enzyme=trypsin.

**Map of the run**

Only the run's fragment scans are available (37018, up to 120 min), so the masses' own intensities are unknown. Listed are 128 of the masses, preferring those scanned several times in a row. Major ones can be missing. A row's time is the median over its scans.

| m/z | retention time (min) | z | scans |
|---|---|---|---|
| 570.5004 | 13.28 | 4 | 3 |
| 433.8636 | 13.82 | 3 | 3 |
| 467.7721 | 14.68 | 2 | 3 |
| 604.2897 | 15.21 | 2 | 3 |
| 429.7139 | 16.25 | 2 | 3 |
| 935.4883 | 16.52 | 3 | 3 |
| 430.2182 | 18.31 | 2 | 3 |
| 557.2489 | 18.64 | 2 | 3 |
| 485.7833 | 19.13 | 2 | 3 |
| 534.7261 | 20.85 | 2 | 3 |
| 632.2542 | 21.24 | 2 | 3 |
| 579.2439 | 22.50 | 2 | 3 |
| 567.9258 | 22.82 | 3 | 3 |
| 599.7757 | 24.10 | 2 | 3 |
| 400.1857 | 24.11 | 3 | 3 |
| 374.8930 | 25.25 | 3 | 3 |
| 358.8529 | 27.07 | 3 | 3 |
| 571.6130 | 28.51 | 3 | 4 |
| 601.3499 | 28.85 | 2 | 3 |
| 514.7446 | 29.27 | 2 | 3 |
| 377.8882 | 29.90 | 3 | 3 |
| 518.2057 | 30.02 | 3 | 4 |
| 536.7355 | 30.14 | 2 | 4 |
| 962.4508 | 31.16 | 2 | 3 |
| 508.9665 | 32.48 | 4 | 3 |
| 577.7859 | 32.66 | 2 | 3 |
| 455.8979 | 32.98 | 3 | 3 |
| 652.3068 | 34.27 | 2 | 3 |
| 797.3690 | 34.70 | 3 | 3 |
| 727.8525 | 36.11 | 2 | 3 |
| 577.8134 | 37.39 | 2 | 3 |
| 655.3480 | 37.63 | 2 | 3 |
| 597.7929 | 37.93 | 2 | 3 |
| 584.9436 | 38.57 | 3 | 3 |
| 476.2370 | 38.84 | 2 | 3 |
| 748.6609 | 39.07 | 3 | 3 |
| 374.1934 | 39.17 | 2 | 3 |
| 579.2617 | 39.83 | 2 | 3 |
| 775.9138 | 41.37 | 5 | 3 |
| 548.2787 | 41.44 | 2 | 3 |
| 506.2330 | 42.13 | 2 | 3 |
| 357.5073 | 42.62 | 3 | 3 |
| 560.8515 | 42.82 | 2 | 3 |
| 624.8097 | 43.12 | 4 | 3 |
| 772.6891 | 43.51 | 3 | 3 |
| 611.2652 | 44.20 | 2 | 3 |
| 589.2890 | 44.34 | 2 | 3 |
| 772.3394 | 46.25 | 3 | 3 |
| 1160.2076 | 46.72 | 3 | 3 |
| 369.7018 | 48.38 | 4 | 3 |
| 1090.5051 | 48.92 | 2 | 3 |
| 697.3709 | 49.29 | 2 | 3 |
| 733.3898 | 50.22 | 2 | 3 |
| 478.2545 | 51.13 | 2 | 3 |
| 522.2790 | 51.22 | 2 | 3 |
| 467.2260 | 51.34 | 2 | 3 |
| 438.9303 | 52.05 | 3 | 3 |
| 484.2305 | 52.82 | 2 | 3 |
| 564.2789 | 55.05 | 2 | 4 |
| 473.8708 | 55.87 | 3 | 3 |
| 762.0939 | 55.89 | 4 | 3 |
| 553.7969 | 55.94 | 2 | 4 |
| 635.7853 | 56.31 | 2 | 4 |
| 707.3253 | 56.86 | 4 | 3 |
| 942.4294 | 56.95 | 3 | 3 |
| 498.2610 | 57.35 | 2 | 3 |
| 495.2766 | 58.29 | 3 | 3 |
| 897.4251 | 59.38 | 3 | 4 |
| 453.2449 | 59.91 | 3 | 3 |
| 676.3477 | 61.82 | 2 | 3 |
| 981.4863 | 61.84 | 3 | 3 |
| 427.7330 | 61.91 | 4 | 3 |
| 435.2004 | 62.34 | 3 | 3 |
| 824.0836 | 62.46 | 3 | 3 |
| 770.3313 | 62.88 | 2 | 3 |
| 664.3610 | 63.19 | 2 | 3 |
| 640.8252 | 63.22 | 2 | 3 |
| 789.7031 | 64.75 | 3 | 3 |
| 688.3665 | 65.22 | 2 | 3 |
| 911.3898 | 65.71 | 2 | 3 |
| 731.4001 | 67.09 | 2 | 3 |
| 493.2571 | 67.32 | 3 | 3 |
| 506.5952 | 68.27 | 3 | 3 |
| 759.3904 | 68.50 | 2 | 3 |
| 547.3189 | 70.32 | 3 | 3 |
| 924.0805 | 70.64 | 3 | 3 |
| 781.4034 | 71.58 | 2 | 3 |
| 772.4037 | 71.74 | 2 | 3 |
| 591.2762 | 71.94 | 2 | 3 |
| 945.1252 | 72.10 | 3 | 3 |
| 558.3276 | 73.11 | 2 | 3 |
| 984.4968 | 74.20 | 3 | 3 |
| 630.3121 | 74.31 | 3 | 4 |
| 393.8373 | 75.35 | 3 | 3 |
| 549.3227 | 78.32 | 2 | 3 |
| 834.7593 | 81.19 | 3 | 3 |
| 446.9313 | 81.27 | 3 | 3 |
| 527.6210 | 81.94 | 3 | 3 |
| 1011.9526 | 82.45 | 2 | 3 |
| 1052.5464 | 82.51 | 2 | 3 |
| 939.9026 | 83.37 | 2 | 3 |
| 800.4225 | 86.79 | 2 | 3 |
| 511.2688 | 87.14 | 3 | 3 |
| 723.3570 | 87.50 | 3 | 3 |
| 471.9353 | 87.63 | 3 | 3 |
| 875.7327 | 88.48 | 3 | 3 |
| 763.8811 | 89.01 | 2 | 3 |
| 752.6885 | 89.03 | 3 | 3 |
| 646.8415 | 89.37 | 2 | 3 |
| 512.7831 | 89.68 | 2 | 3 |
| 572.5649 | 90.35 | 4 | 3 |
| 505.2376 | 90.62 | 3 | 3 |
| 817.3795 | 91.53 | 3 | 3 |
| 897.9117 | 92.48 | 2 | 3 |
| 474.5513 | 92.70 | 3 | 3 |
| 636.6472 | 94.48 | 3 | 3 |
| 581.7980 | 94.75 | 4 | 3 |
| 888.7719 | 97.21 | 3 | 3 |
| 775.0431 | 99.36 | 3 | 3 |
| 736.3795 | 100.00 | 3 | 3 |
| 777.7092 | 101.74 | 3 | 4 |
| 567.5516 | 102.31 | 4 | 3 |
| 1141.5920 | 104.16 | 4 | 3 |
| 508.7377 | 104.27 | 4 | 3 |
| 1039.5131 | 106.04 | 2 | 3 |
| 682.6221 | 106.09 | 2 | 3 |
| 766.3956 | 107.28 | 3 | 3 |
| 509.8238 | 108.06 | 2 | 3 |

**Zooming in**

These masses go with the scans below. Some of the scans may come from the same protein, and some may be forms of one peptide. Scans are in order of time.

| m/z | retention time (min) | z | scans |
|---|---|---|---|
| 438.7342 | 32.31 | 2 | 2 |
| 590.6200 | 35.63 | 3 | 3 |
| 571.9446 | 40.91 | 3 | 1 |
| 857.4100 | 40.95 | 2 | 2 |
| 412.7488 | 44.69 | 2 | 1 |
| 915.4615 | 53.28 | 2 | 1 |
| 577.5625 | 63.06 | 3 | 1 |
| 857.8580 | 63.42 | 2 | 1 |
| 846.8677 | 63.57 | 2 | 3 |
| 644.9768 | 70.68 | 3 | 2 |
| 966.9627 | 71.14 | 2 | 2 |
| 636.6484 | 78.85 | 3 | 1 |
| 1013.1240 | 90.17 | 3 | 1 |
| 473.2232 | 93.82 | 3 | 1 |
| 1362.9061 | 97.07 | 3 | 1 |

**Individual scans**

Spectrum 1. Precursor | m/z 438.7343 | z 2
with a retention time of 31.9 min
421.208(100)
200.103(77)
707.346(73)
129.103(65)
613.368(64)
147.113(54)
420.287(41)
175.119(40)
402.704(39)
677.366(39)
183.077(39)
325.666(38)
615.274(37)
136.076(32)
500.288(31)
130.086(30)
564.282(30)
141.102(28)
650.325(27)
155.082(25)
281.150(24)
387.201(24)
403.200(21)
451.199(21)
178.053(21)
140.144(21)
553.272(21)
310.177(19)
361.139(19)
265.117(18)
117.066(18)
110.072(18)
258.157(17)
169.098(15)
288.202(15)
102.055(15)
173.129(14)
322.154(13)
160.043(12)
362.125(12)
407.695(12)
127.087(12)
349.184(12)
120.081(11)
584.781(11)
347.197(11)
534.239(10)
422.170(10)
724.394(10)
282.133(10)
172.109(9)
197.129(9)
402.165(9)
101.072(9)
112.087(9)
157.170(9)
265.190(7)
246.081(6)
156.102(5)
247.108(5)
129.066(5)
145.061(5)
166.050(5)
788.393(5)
Annotated peaks:
200.10	b2+
613.37	y5-CH4SO+
175.12	y1+
677.37	y5+
183.08	b2-NH3+
564.28	y4+
387.20	y3-CH4SO+
451.20	y3+
258.16	y2-CH4SO+
102.06	E immonium
322.15	y2+
172.11	a2+
101.07	Q immonium
112.09	R-NH3 immonium
788.39	y6-NH3+
Candidate: AQILEM(+15.99)R
Reliability: strong, 90%

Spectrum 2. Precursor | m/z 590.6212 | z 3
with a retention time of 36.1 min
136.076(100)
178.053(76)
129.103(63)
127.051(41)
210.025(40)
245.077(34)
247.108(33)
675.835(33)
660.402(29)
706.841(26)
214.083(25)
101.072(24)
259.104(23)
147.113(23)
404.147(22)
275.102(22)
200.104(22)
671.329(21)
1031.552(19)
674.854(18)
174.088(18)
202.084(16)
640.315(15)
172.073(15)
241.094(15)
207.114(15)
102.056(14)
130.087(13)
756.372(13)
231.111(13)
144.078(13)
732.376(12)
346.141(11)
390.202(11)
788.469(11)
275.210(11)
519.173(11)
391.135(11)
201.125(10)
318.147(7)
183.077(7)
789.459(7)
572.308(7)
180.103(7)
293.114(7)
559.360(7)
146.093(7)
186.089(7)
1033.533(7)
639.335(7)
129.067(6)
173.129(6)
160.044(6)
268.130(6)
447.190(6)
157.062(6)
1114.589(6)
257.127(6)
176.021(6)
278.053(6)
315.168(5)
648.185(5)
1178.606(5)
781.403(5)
Annotated peaks:
136.08	Y immonium
129.10	y1-H2O+
660.40	y6+
706.84	y12++
101.07	Q immonium
259.10	b2+
147.11	y1+
671.33	y11++
1031.55	y9+
674.85	y12-CH4SO++
172.07	b1+
241.09	b2-H2O+
130.09	y1-NH3+
756.37	y13++
231.11	a2+
144.08	a1+
788.47	y7+
275.21	y2+
559.36	y5+
1114.59	y10-CH4SO+
1178.61	y10+
Candidate: (+57.02)-NSVAYM(+15.99)DQQTGNLKK
Reliability: strong, 85%
Not ruled out: none of these (very weak, 15%)

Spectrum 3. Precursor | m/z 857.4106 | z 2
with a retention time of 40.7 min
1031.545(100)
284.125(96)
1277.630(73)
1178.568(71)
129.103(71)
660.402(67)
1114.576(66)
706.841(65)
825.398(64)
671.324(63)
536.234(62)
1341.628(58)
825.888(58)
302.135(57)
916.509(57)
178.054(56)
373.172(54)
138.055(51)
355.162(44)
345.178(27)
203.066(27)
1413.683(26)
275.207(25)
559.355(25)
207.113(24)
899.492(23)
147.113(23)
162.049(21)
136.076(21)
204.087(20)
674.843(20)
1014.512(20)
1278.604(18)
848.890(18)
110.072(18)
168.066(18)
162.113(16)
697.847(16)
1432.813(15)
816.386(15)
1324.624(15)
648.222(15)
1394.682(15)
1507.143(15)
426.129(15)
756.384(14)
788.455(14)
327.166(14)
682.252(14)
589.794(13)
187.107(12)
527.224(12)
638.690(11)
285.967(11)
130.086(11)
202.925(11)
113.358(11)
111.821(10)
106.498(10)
Relative to scan 2, this peptide measures about 56.04 Da lighter. Recurring here: scan 2's y2+, y5+, y6+, y7+, y9+, y11++, y12++ and y13++. Shifted by that mass: that scan's b2+ to 203.07.
Annotated peaks:
1031.55	y9+
284.13	b3-H2O+
1178.57	y10+
129.10	y1-H2O+
660.40	y6+
1114.58	y10-CH4SO+
706.84	y12++
671.32	y11++
536.23	b5+
1341.63	y11+
302.14	b3+
916.51	y8+
373.17	b4+
355.16	b4-H2O+
345.18	a4+
203.07	b2+
275.21	y2+
559.36	y5+
899.49	y8-NH3+
147.11	y1+
136.08	Y immonium
674.84	y12-CH4SO++
1014.51	y9-NH3+
848.89	precursor-NH3++
697.85	y12-H2O++
1324.62	y11-NH3+
1394.68	y12-H2O+
426.13	int(YM(+15.99)D)
756.38	y13++
788.46	y7+
589.79	y10++
187.11	int(SV)
130.09	y1-NH3+
Candidate: N(+0.98)SVAYM(+15.99)DQQTGNLKK
Reliability: very strong, 99%

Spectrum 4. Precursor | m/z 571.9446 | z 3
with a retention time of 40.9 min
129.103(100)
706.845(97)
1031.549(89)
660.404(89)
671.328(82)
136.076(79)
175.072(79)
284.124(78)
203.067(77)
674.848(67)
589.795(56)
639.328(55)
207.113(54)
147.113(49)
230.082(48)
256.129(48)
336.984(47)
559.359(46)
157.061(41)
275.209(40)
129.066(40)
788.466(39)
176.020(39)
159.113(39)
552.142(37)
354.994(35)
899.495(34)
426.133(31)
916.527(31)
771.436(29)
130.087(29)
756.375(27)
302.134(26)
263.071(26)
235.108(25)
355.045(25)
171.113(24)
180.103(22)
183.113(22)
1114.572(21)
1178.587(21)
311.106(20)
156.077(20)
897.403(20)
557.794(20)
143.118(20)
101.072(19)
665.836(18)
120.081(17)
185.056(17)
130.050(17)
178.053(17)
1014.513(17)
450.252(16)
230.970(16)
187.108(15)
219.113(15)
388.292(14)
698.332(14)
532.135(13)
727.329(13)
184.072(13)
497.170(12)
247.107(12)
Same neutral mass as scan 3, at another charge and at about the same time. Shared peaks include scan 3's y7+, y8+, y9+, y10+, y10++, y11++, y12++ and y13++.
Annotated peaks:
129.10	y1-H2O+
706.85	y12++
1031.55	y9+
660.40	y6+
671.33	y11++
136.08	Y immonium
175.07	a2+
284.12	b3-H2O+
203.07	b2+
674.85	y12-CH4SO++
589.80	y10++
639.33	y11-CH4SO++
207.11	int(AY-CO)
147.11	y1+
559.36	y5+
275.21	y2+
788.47	y7+
159.11	int(SV-CO)
899.50	y8-NH3+
426.13	int(YM(+15.99)D)
916.53	y8+
771.44	y7-NH3+
130.09	y1-NH3+
756.38	y13++
302.13	b3+
263.07	int(M(+15.99)D)
235.11	int(AY)
171.11	int(VA)
1178.59	y10+
311.11	int(YM(+15.99))
557.79	y10-CH4SO++
143.12	int(VA-CO)
101.07	Q immonium
185.06	b2-H2O+
1014.51	y9-NH3+
450.25	y8-NH3++
187.11	int(SV)
388.29	y3+
698.33	y12-NH3++
497.17	int(AYM(+15.99)D)
Candidate: N(+0.98)SVAYM(+15.99)DQQTGNLKK
Reliability: strong, 95%

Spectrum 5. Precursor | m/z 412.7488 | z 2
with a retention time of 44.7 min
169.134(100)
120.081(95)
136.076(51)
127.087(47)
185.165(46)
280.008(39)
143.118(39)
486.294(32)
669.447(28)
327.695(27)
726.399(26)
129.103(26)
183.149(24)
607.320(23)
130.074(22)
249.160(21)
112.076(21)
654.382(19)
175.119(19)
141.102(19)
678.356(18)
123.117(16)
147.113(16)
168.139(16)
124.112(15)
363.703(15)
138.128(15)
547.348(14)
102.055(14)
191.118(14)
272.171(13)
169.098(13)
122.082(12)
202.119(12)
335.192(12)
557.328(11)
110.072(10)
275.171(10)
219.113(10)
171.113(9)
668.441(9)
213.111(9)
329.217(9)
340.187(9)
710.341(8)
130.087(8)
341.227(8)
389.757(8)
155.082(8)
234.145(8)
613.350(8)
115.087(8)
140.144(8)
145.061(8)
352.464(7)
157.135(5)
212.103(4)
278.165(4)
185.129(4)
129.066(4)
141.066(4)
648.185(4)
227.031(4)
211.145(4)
Annotated peaks:
143.12	a2+
486.29	y4+
327.70	y6++
129.10	y1-H2O+
654.38	y6+
147.11	y1+
102.06	E immonium
557.33	y5+
171.11	b2+
130.09	y1-NH3+
Candidate: GLPAPIEK
Reliability: moderate, 65%
Not ruled out: none of these (very weak, 35%)

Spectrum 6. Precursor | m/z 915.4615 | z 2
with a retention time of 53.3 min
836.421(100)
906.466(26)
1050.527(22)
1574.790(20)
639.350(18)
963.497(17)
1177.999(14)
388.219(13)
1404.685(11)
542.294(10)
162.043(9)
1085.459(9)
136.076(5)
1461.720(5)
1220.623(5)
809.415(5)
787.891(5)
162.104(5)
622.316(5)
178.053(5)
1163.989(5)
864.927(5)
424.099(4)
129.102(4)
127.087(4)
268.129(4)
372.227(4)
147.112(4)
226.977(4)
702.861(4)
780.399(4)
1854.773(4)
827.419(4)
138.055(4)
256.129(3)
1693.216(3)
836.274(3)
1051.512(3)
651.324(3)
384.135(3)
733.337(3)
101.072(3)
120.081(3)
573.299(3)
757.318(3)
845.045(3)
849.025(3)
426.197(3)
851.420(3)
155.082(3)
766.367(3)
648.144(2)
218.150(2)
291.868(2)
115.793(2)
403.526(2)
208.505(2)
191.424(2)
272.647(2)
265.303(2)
Annotated peaks:
836.42	y19++
906.47	y10+
1050.53	y12+
1574.79	y18+
639.35	y7+
963.50	y11+
1404.69	y16+
542.29	y6+
1461.72	y17+
1220.62	y14+
809.42	y9+
787.89	y18++
622.32	y7-NH3+
864.93	y20++
129.10	y1-H2O+
127.09	int(GP-CO)
268.13	int(GPP(+15.99))
372.23	y4+
147.11	y1+
702.86	y16++
780.40	b9+
827.42	y19-H2O++
256.13	b3+
573.30	y13-H2O++
426.20	b5+
155.08	int(GP)
Candidate: TGPP(+15.99)GPSGISGPP(+15.99)GPP(+15.99)GPAGK
Reliability: moderate, 70%
Not ruled out: TGPP(+15.99)GPSGISGPP(+15.99)GPPGP(+15.99)AGK (very weak, 5%); none of these (very weak, 25%)
Localization is not certain.

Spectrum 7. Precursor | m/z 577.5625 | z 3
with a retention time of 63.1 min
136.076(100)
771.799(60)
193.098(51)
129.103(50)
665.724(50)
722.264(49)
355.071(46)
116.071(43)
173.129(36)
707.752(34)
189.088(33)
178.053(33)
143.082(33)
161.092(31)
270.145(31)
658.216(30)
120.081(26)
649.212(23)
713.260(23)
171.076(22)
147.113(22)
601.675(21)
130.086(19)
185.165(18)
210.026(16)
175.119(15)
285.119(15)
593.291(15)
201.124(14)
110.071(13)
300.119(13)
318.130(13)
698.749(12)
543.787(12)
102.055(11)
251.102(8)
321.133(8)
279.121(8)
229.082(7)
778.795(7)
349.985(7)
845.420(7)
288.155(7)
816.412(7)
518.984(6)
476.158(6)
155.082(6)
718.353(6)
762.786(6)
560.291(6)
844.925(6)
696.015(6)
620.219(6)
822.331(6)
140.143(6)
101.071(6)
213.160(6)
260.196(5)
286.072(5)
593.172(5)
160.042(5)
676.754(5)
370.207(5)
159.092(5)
Annotated peaks:
136.08	Y immonium
771.80	y12++
129.10	y1-H2O+
665.72	y10++
722.26	y11++
189.09	b2+
161.09	a2+
270.15	b3-H2O+
713.26	y11-H2O++
171.08	b2-H2O+
147.11	y1+
130.09	y1-NH3+
593.29	y5+
102.06	E immonium
288.16	b3+
762.79	y12-H2O++
822.33	y13++
Candidate: STVISYEC(+57.02)C(+57.02)PGYEK and a calcium ion in place of two protons (+37.947 Da), position not fixed by the fragments
Reliability: weak, 40%
Not ruled out: none of these (weak, 60%)

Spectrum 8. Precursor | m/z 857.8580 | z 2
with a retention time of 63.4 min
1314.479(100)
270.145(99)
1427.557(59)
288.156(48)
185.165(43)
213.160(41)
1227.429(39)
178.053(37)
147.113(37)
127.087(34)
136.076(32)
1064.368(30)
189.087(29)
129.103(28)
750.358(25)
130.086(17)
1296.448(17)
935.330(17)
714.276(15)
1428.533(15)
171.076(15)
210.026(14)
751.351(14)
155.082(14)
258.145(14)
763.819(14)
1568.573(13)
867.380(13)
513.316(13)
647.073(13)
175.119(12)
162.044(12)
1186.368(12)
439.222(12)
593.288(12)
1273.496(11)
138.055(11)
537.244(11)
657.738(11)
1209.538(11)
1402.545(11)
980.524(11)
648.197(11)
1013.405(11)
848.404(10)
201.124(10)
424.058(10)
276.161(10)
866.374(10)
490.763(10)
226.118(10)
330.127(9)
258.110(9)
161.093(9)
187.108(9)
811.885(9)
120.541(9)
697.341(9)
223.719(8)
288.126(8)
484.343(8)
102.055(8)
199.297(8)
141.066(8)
Annotated peaks:
1314.48	y10+
270.15	b3-H2O+
1427.56	y11+
288.16	b3+
185.17	int(VI-CO)
213.16	int(VI)
1227.43	y9+
147.11	y1+
127.09	int(PG-CO)
136.08	Y immonium
1064.37	y8+
189.09	b2+
129.10	y1-H2O+
130.09	y1-NH3+
1296.45	y10-H2O+
714.28	y11++
171.08	b2-H2O+
155.08	int(PG)
258.15	y2-H2O+
763.82	y12++
1568.57	b13+
439.22	y3+
593.29	y5+
657.74	y10++
201.12	int(TV)
276.16	y2+
161.09	a2+
102.06	E immonium
Candidate: STVISYEC(+57.02)C(+57.02)PGYEK plus a sodium ion in place of a proton (+21.982 Da), site not determined
Reliability: strong, 90%

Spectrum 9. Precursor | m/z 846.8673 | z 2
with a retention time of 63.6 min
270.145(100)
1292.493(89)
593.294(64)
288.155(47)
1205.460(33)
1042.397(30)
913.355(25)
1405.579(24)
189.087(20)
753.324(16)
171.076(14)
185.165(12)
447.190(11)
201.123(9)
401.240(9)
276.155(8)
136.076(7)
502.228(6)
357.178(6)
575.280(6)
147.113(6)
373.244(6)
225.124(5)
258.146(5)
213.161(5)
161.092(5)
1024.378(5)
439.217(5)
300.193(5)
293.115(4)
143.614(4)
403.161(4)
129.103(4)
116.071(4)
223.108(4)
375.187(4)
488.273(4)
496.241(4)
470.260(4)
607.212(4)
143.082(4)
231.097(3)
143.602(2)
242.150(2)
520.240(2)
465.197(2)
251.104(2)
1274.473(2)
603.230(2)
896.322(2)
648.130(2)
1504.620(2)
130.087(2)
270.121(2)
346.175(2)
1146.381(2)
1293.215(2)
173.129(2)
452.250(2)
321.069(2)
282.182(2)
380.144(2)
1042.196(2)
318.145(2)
Relative to scan 8, this peptide measures about 21.98 Da lighter. Recurring here: scan 8's b2+, b3+, y1+, y2+, y3+ and y5+. Shifted by that mass: that scan's y8+ to 1042.40, y9+ to 1205.46, y10+ to 1292.49, y11+ to 1405.58.
Annotated peaks:
270.15	b3-H2O+
1292.49	y10+
593.29	y5+
288.16	b3+
1205.46	y9+
1042.40	y8+
913.36	y7+
1405.58	y11+
189.09	b2+
753.32	y6+
171.08	b2-H2O+
185.17	int(VI-CO)
447.19	int(PGYE)
201.12	int(TV)
401.24	b4+
276.16	y2+
136.08	Y immonium
575.28	y5-H2O+
147.11	y1+
373.24	a4+
258.15	y2-H2O+
213.16	int(VI)
161.09	a2+
1024.38	y8-H2O+
439.22	y3+
300.19	int(VIS)
293.12	int(YE)
129.10	y1-H2O+
223.11	int(SY-CO)
488.27	b5+
496.24	y4+
470.26	b5-H2O+
251.10	int(SY)
1274.47	y10-H2O+
603.23	y9++
896.32	y7-NH3+
130.09	y1-NH3+
173.13	int(TV-CO)
321.07	int(C(+57.02)C(+57.02))
282.18	int(VIS-H2O)
380.14	int(SYE)
318.15	int(PGY)
Candidate: STVISYEC(+57.02)C(+57.02)PGYEK
Reliability: very strong, 99%

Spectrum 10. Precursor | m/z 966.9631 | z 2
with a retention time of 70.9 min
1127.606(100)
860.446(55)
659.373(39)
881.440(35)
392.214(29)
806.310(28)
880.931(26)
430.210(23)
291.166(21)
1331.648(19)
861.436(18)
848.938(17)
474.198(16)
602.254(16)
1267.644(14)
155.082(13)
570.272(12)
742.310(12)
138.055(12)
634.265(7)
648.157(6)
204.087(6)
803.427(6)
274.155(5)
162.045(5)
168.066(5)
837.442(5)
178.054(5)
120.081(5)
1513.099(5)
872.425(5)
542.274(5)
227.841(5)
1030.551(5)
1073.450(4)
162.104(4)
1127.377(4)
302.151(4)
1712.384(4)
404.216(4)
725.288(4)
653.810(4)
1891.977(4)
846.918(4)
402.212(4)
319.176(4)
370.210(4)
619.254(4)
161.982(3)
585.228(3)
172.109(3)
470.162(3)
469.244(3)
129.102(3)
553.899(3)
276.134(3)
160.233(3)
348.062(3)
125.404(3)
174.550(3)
Annotated peaks:
1127.61	y13+
860.45	y10+
659.37	y7+
881.44	y19++ iso1
392.21	y4+
806.31	b8+
880.93	y19++
430.21	int(PGFQ)
291.17	y3+
1331.65	y15+
848.94	y19-CH4SO++
474.20	b5+
602.25	b6+
155.08	int(PG)
742.31	b8-CH4SO+
634.27	int(PGFQGM(+15.99))
803.43	y9+
120.08	F immonium
872.43	y19-NH3++
1030.55	y12+
302.15	int(PGF)
585.23	b6-NH3+
129.10	y1-H2O+
276.13	int(FQ)
Candidate: GDPGFQGM(+15.99)PGIGGSPGITGSK
Reliability: very strong, 99%

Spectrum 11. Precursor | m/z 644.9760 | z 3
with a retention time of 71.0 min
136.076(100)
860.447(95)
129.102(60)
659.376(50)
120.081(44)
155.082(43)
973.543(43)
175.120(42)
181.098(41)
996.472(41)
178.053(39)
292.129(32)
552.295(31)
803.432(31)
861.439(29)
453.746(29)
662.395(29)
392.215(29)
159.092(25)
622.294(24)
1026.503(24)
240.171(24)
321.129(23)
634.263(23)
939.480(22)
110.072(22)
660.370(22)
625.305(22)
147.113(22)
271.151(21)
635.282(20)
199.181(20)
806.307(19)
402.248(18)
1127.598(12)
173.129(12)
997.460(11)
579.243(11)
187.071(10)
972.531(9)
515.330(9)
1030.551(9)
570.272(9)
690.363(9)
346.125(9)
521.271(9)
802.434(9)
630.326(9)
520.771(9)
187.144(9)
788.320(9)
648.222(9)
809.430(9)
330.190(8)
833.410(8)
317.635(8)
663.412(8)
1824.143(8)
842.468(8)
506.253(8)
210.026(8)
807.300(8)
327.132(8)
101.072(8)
The same neutral mass as scan 10, at another charge and at about the same time. Shared peaks include scan 10's b8+, y4+, y7+, y9+, y10+, y12+ and y13+.
Annotated peaks:
860.45	y10+
129.10	y1-H2O+
659.38	y7+
120.08	F immonium
973.54	y11+
803.43	y9+
392.22	y4+
634.26	int(PGFQGM(+15.99))
147.11	y1+
806.31	b8+
1127.60	y13+
1030.55	y12+
330.19	y7++
327.13	b4+
101.07	Q immonium
Candidate: GDPGFQGM(+15.99)PGIGGSPGITGSK
Reliability: strong, 90%

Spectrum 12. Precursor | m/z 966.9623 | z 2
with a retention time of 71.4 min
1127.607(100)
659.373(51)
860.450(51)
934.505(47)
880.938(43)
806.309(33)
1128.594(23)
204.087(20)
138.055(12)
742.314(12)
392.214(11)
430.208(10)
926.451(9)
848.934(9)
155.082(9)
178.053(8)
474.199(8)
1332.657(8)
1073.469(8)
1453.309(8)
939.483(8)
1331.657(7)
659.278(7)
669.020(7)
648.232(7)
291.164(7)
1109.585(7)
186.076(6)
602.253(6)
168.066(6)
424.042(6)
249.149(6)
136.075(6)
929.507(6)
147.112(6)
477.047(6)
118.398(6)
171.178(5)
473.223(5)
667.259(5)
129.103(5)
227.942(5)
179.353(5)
Same precursor as scan 10. Shared peaks include that scan's b8+, y3+, y4+, y7+, y10+, y13+, y15+ and y19++.
Annotated peaks:
1127.61	y13+
659.37	y7+
860.45	y10+
880.94	y19++
806.31	b8+
742.31	b8-CH4SO+
392.21	y4+
430.21	int(PGFQ)
848.93	y19-CH4SO++
155.08	int(PG)
474.20	b5+
1332.66	y15+ iso1
1073.47	b11+
1331.66	y15+
659.28	b7+
291.16	y3+
1109.59	y13-H2O+
602.25	b6+
147.11	y1+
129.10	y1-H2O+
Candidate: GDPGFQGM(+15.99)PGIGGSPGITGSK
Reliability: very strong, 99%

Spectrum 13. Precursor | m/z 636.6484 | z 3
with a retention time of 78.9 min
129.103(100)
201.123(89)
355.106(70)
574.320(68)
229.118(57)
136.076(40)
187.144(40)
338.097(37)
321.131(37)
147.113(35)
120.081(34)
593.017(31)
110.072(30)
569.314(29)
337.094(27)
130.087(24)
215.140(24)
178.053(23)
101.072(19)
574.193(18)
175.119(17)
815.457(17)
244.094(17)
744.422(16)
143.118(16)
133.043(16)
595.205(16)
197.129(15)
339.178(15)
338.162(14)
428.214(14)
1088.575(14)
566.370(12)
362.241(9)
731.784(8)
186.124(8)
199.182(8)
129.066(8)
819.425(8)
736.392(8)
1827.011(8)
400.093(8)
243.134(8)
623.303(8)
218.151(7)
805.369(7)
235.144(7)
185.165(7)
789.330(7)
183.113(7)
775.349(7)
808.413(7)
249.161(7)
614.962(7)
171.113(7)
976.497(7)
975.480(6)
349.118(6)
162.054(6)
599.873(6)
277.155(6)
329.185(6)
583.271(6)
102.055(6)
Annotated peaks:
129.10	y1-H2O+
201.12	a2+
574.32	y5+
229.12	b2+
147.11	y1+
130.09	y1-NH3+
815.46	y8+
744.42	y7+
133.04	C(cam) immonium
428.21	int(PDSK)
1088.58	y10+
362.24	y3+
975.48	y9+
349.12	int(NSM(+15.99))
102.06	E immonium
Candidate: DLLENSM(+15.99)LC(+57.02)AGIPDSKK with an M+1 precursor
Reliability: very strong, 99%

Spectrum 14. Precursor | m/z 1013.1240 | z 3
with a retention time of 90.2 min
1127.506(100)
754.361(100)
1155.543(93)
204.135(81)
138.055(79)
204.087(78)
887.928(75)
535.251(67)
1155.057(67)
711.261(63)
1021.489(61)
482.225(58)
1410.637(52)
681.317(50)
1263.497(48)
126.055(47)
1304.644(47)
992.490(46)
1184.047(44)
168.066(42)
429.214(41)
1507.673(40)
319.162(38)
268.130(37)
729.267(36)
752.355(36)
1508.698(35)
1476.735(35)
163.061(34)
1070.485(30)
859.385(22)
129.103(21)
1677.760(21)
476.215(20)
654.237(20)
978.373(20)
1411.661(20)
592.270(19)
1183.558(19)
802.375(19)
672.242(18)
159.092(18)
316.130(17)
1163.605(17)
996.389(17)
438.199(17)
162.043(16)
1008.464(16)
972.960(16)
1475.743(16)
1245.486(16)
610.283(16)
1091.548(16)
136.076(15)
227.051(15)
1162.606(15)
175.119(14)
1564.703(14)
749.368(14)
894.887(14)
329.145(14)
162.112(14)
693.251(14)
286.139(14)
Annotated peaks:
1127.51	y11+
754.36	y15++
204.14	y2+
887.93	y18++
535.25	int(PP(+15.99)GPP(+15.99)G)
1155.06	y24++
711.26	b8-H2O+
1021.49	y21++
482.23	y4+
1410.64	y14+
681.32	y6+
1263.50	b14+
319.16	y3+
268.13	int(GPP(+15.99))
729.27	b8+
752.36	y7+
1070.49	y10+
129.10	y1-H2O+
1677.76	y17+
654.24	b7-H2O+
978.37	b11-H2O+
592.27	y5-H2O+
1183.56	y25++
672.24	b7+
996.39	b11+
438.20	int(P(+15.99)GPP(+15.99)G)
972.96	y20++
1245.49	b14-H2O+
610.28	y5+
136.08	Y immonium
Candidate: DGEDGPTGPP(+15.99)GPP(+15.99)GPP(+15.99)GPP(+15.99)GLGGNFAAQYDGK
Reliability: weak, 60%
Not ruled out: none of these (weak, 40%)

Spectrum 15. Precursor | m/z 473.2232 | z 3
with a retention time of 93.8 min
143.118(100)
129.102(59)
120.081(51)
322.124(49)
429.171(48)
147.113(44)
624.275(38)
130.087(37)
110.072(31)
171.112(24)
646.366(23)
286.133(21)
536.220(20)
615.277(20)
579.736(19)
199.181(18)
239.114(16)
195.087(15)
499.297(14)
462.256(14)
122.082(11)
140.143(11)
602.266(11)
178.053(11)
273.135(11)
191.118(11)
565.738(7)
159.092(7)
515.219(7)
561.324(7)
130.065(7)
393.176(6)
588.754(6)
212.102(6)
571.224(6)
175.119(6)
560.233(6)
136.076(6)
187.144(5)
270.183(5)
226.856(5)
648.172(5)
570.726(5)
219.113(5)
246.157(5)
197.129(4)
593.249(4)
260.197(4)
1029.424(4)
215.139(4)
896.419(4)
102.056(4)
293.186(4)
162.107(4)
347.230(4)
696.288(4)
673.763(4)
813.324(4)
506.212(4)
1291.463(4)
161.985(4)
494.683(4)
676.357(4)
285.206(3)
Annotated peaks:
143.12	a2+
129.10	y1-H2O+
120.08	F immonium
147.11	y1+
624.28	y11++
130.09	y1-NH3+
171.11	b2+
615.28	y11-H2O++
462.26	y4+
191.12	int(AF-CO)
515.22	y9++
561.32	y5+
588.75	y10++
219.11	int(AF)
260.20	y2+
347.23	y3+
506.21	y9-H2O++
676.36	y6+
Candidate: GLAFTDVDVDSIK plus a calcium ion in place of two protons (+37.947 Da), site not determined
Reliability: strong, 90%

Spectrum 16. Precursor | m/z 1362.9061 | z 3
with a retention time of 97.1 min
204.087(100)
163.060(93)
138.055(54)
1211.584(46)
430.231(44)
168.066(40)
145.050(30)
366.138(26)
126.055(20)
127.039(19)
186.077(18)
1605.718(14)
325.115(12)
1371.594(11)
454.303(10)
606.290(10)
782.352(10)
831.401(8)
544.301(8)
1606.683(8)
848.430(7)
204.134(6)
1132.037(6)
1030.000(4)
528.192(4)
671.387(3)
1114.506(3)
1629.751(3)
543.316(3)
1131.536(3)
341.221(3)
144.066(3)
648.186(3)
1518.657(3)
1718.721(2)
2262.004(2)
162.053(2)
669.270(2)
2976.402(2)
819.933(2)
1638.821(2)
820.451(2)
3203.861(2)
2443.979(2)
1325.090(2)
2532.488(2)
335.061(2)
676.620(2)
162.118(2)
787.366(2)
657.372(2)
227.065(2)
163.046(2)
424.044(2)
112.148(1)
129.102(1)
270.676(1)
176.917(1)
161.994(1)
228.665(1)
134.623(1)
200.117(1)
Annotated peaks:
204.09	oxonium HexNAc
138.06	oxonium HexNAc fragment
1211.58	y11+
430.23	y4+
168.07	oxonium HexNAc-2H2O
366.14	oxonium HexHexNAc
186.08	oxonium HexNAc-H2O
1605.72	y14+
1371.59	y12+
454.30	b4+
606.29	y11++
831.40	b7-NH3+
848.43	b7+
204.13	y2+
1132.04	Y1++ iso1
1030.00	Y0++
528.19	oxonium Hex2HexNAc
671.39	b6-NH3+
1114.51	y10+
1629.75	b14+
543.32	y5+
1131.54	Y1++
341.22	b3+
144.07	oxonium HexNAc fragment
1518.66	y13+
669.27	int(PPTEED)
129.10	y1-H2O+
Candidate: LLN(+2026.69)ISFC(+57.02)PPTEEDIPEGK with an M+1 precursor
Reliability: strong, 90%

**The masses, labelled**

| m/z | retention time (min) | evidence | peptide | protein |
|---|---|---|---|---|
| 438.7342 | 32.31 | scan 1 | AQILEM(+15.99)R | - |
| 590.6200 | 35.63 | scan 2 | (+57.02)-NSVAYM(+15.99)DQQTGNLKK | - |
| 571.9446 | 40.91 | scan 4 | N(+0.98)SVAYM(+15.99)DQQTGNLKK | - |
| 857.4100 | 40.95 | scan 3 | N(+0.98)SVAYM(+15.99)DQQTGNLKK | - |
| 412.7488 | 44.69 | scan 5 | GLPAPIEK (uncertain) | - |
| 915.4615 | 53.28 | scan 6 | TGPP(+15.99)GPSGISGPP(+15.99)GPP(+15.99)GPAGK (uncertain) | - |
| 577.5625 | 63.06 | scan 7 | STVISYEC(+57.02)C(+57.02)PGYEK with a calcium ion in place of two protons (+37.947 Da); the site is not settled (only a guess) | - |
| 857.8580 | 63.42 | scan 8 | STVISYEC(+57.02)C(+57.02)PGYEK with a sodium ion in place of a proton (+21.982 Da); the site is not settled | - |
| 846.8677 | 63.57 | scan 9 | STVISYEC(+57.02)C(+57.02)PGYEK | - |
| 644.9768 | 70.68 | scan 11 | GDPGFQGM(+15.99)PGIGGSPGITGSK | - |
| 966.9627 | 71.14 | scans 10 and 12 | GDPGFQGM(+15.99)PGIGGSPGITGSK | - |
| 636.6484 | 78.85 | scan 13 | DLLENSM(+15.99)LC(+57.02)AGIPDSKK with an M+1 precursor | - |
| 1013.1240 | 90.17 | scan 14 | DGEDGPTGPP(+15.99)GPP(+15.99)GPP(+15.99)GPP(+15.99)GLGGNFAAQYDGK (uncertain) | - |
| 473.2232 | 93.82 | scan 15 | GLAFTDVDVDSIK plus a calcium ion in place of two protons (+37.947 Da), site not determined | - |
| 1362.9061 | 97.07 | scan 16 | LLN(+2026.69)ISFC(+57.02)PPTEEDIPEGK with an M+1 precursor | Alpha-mannosidase (A0A2P6RLT0) |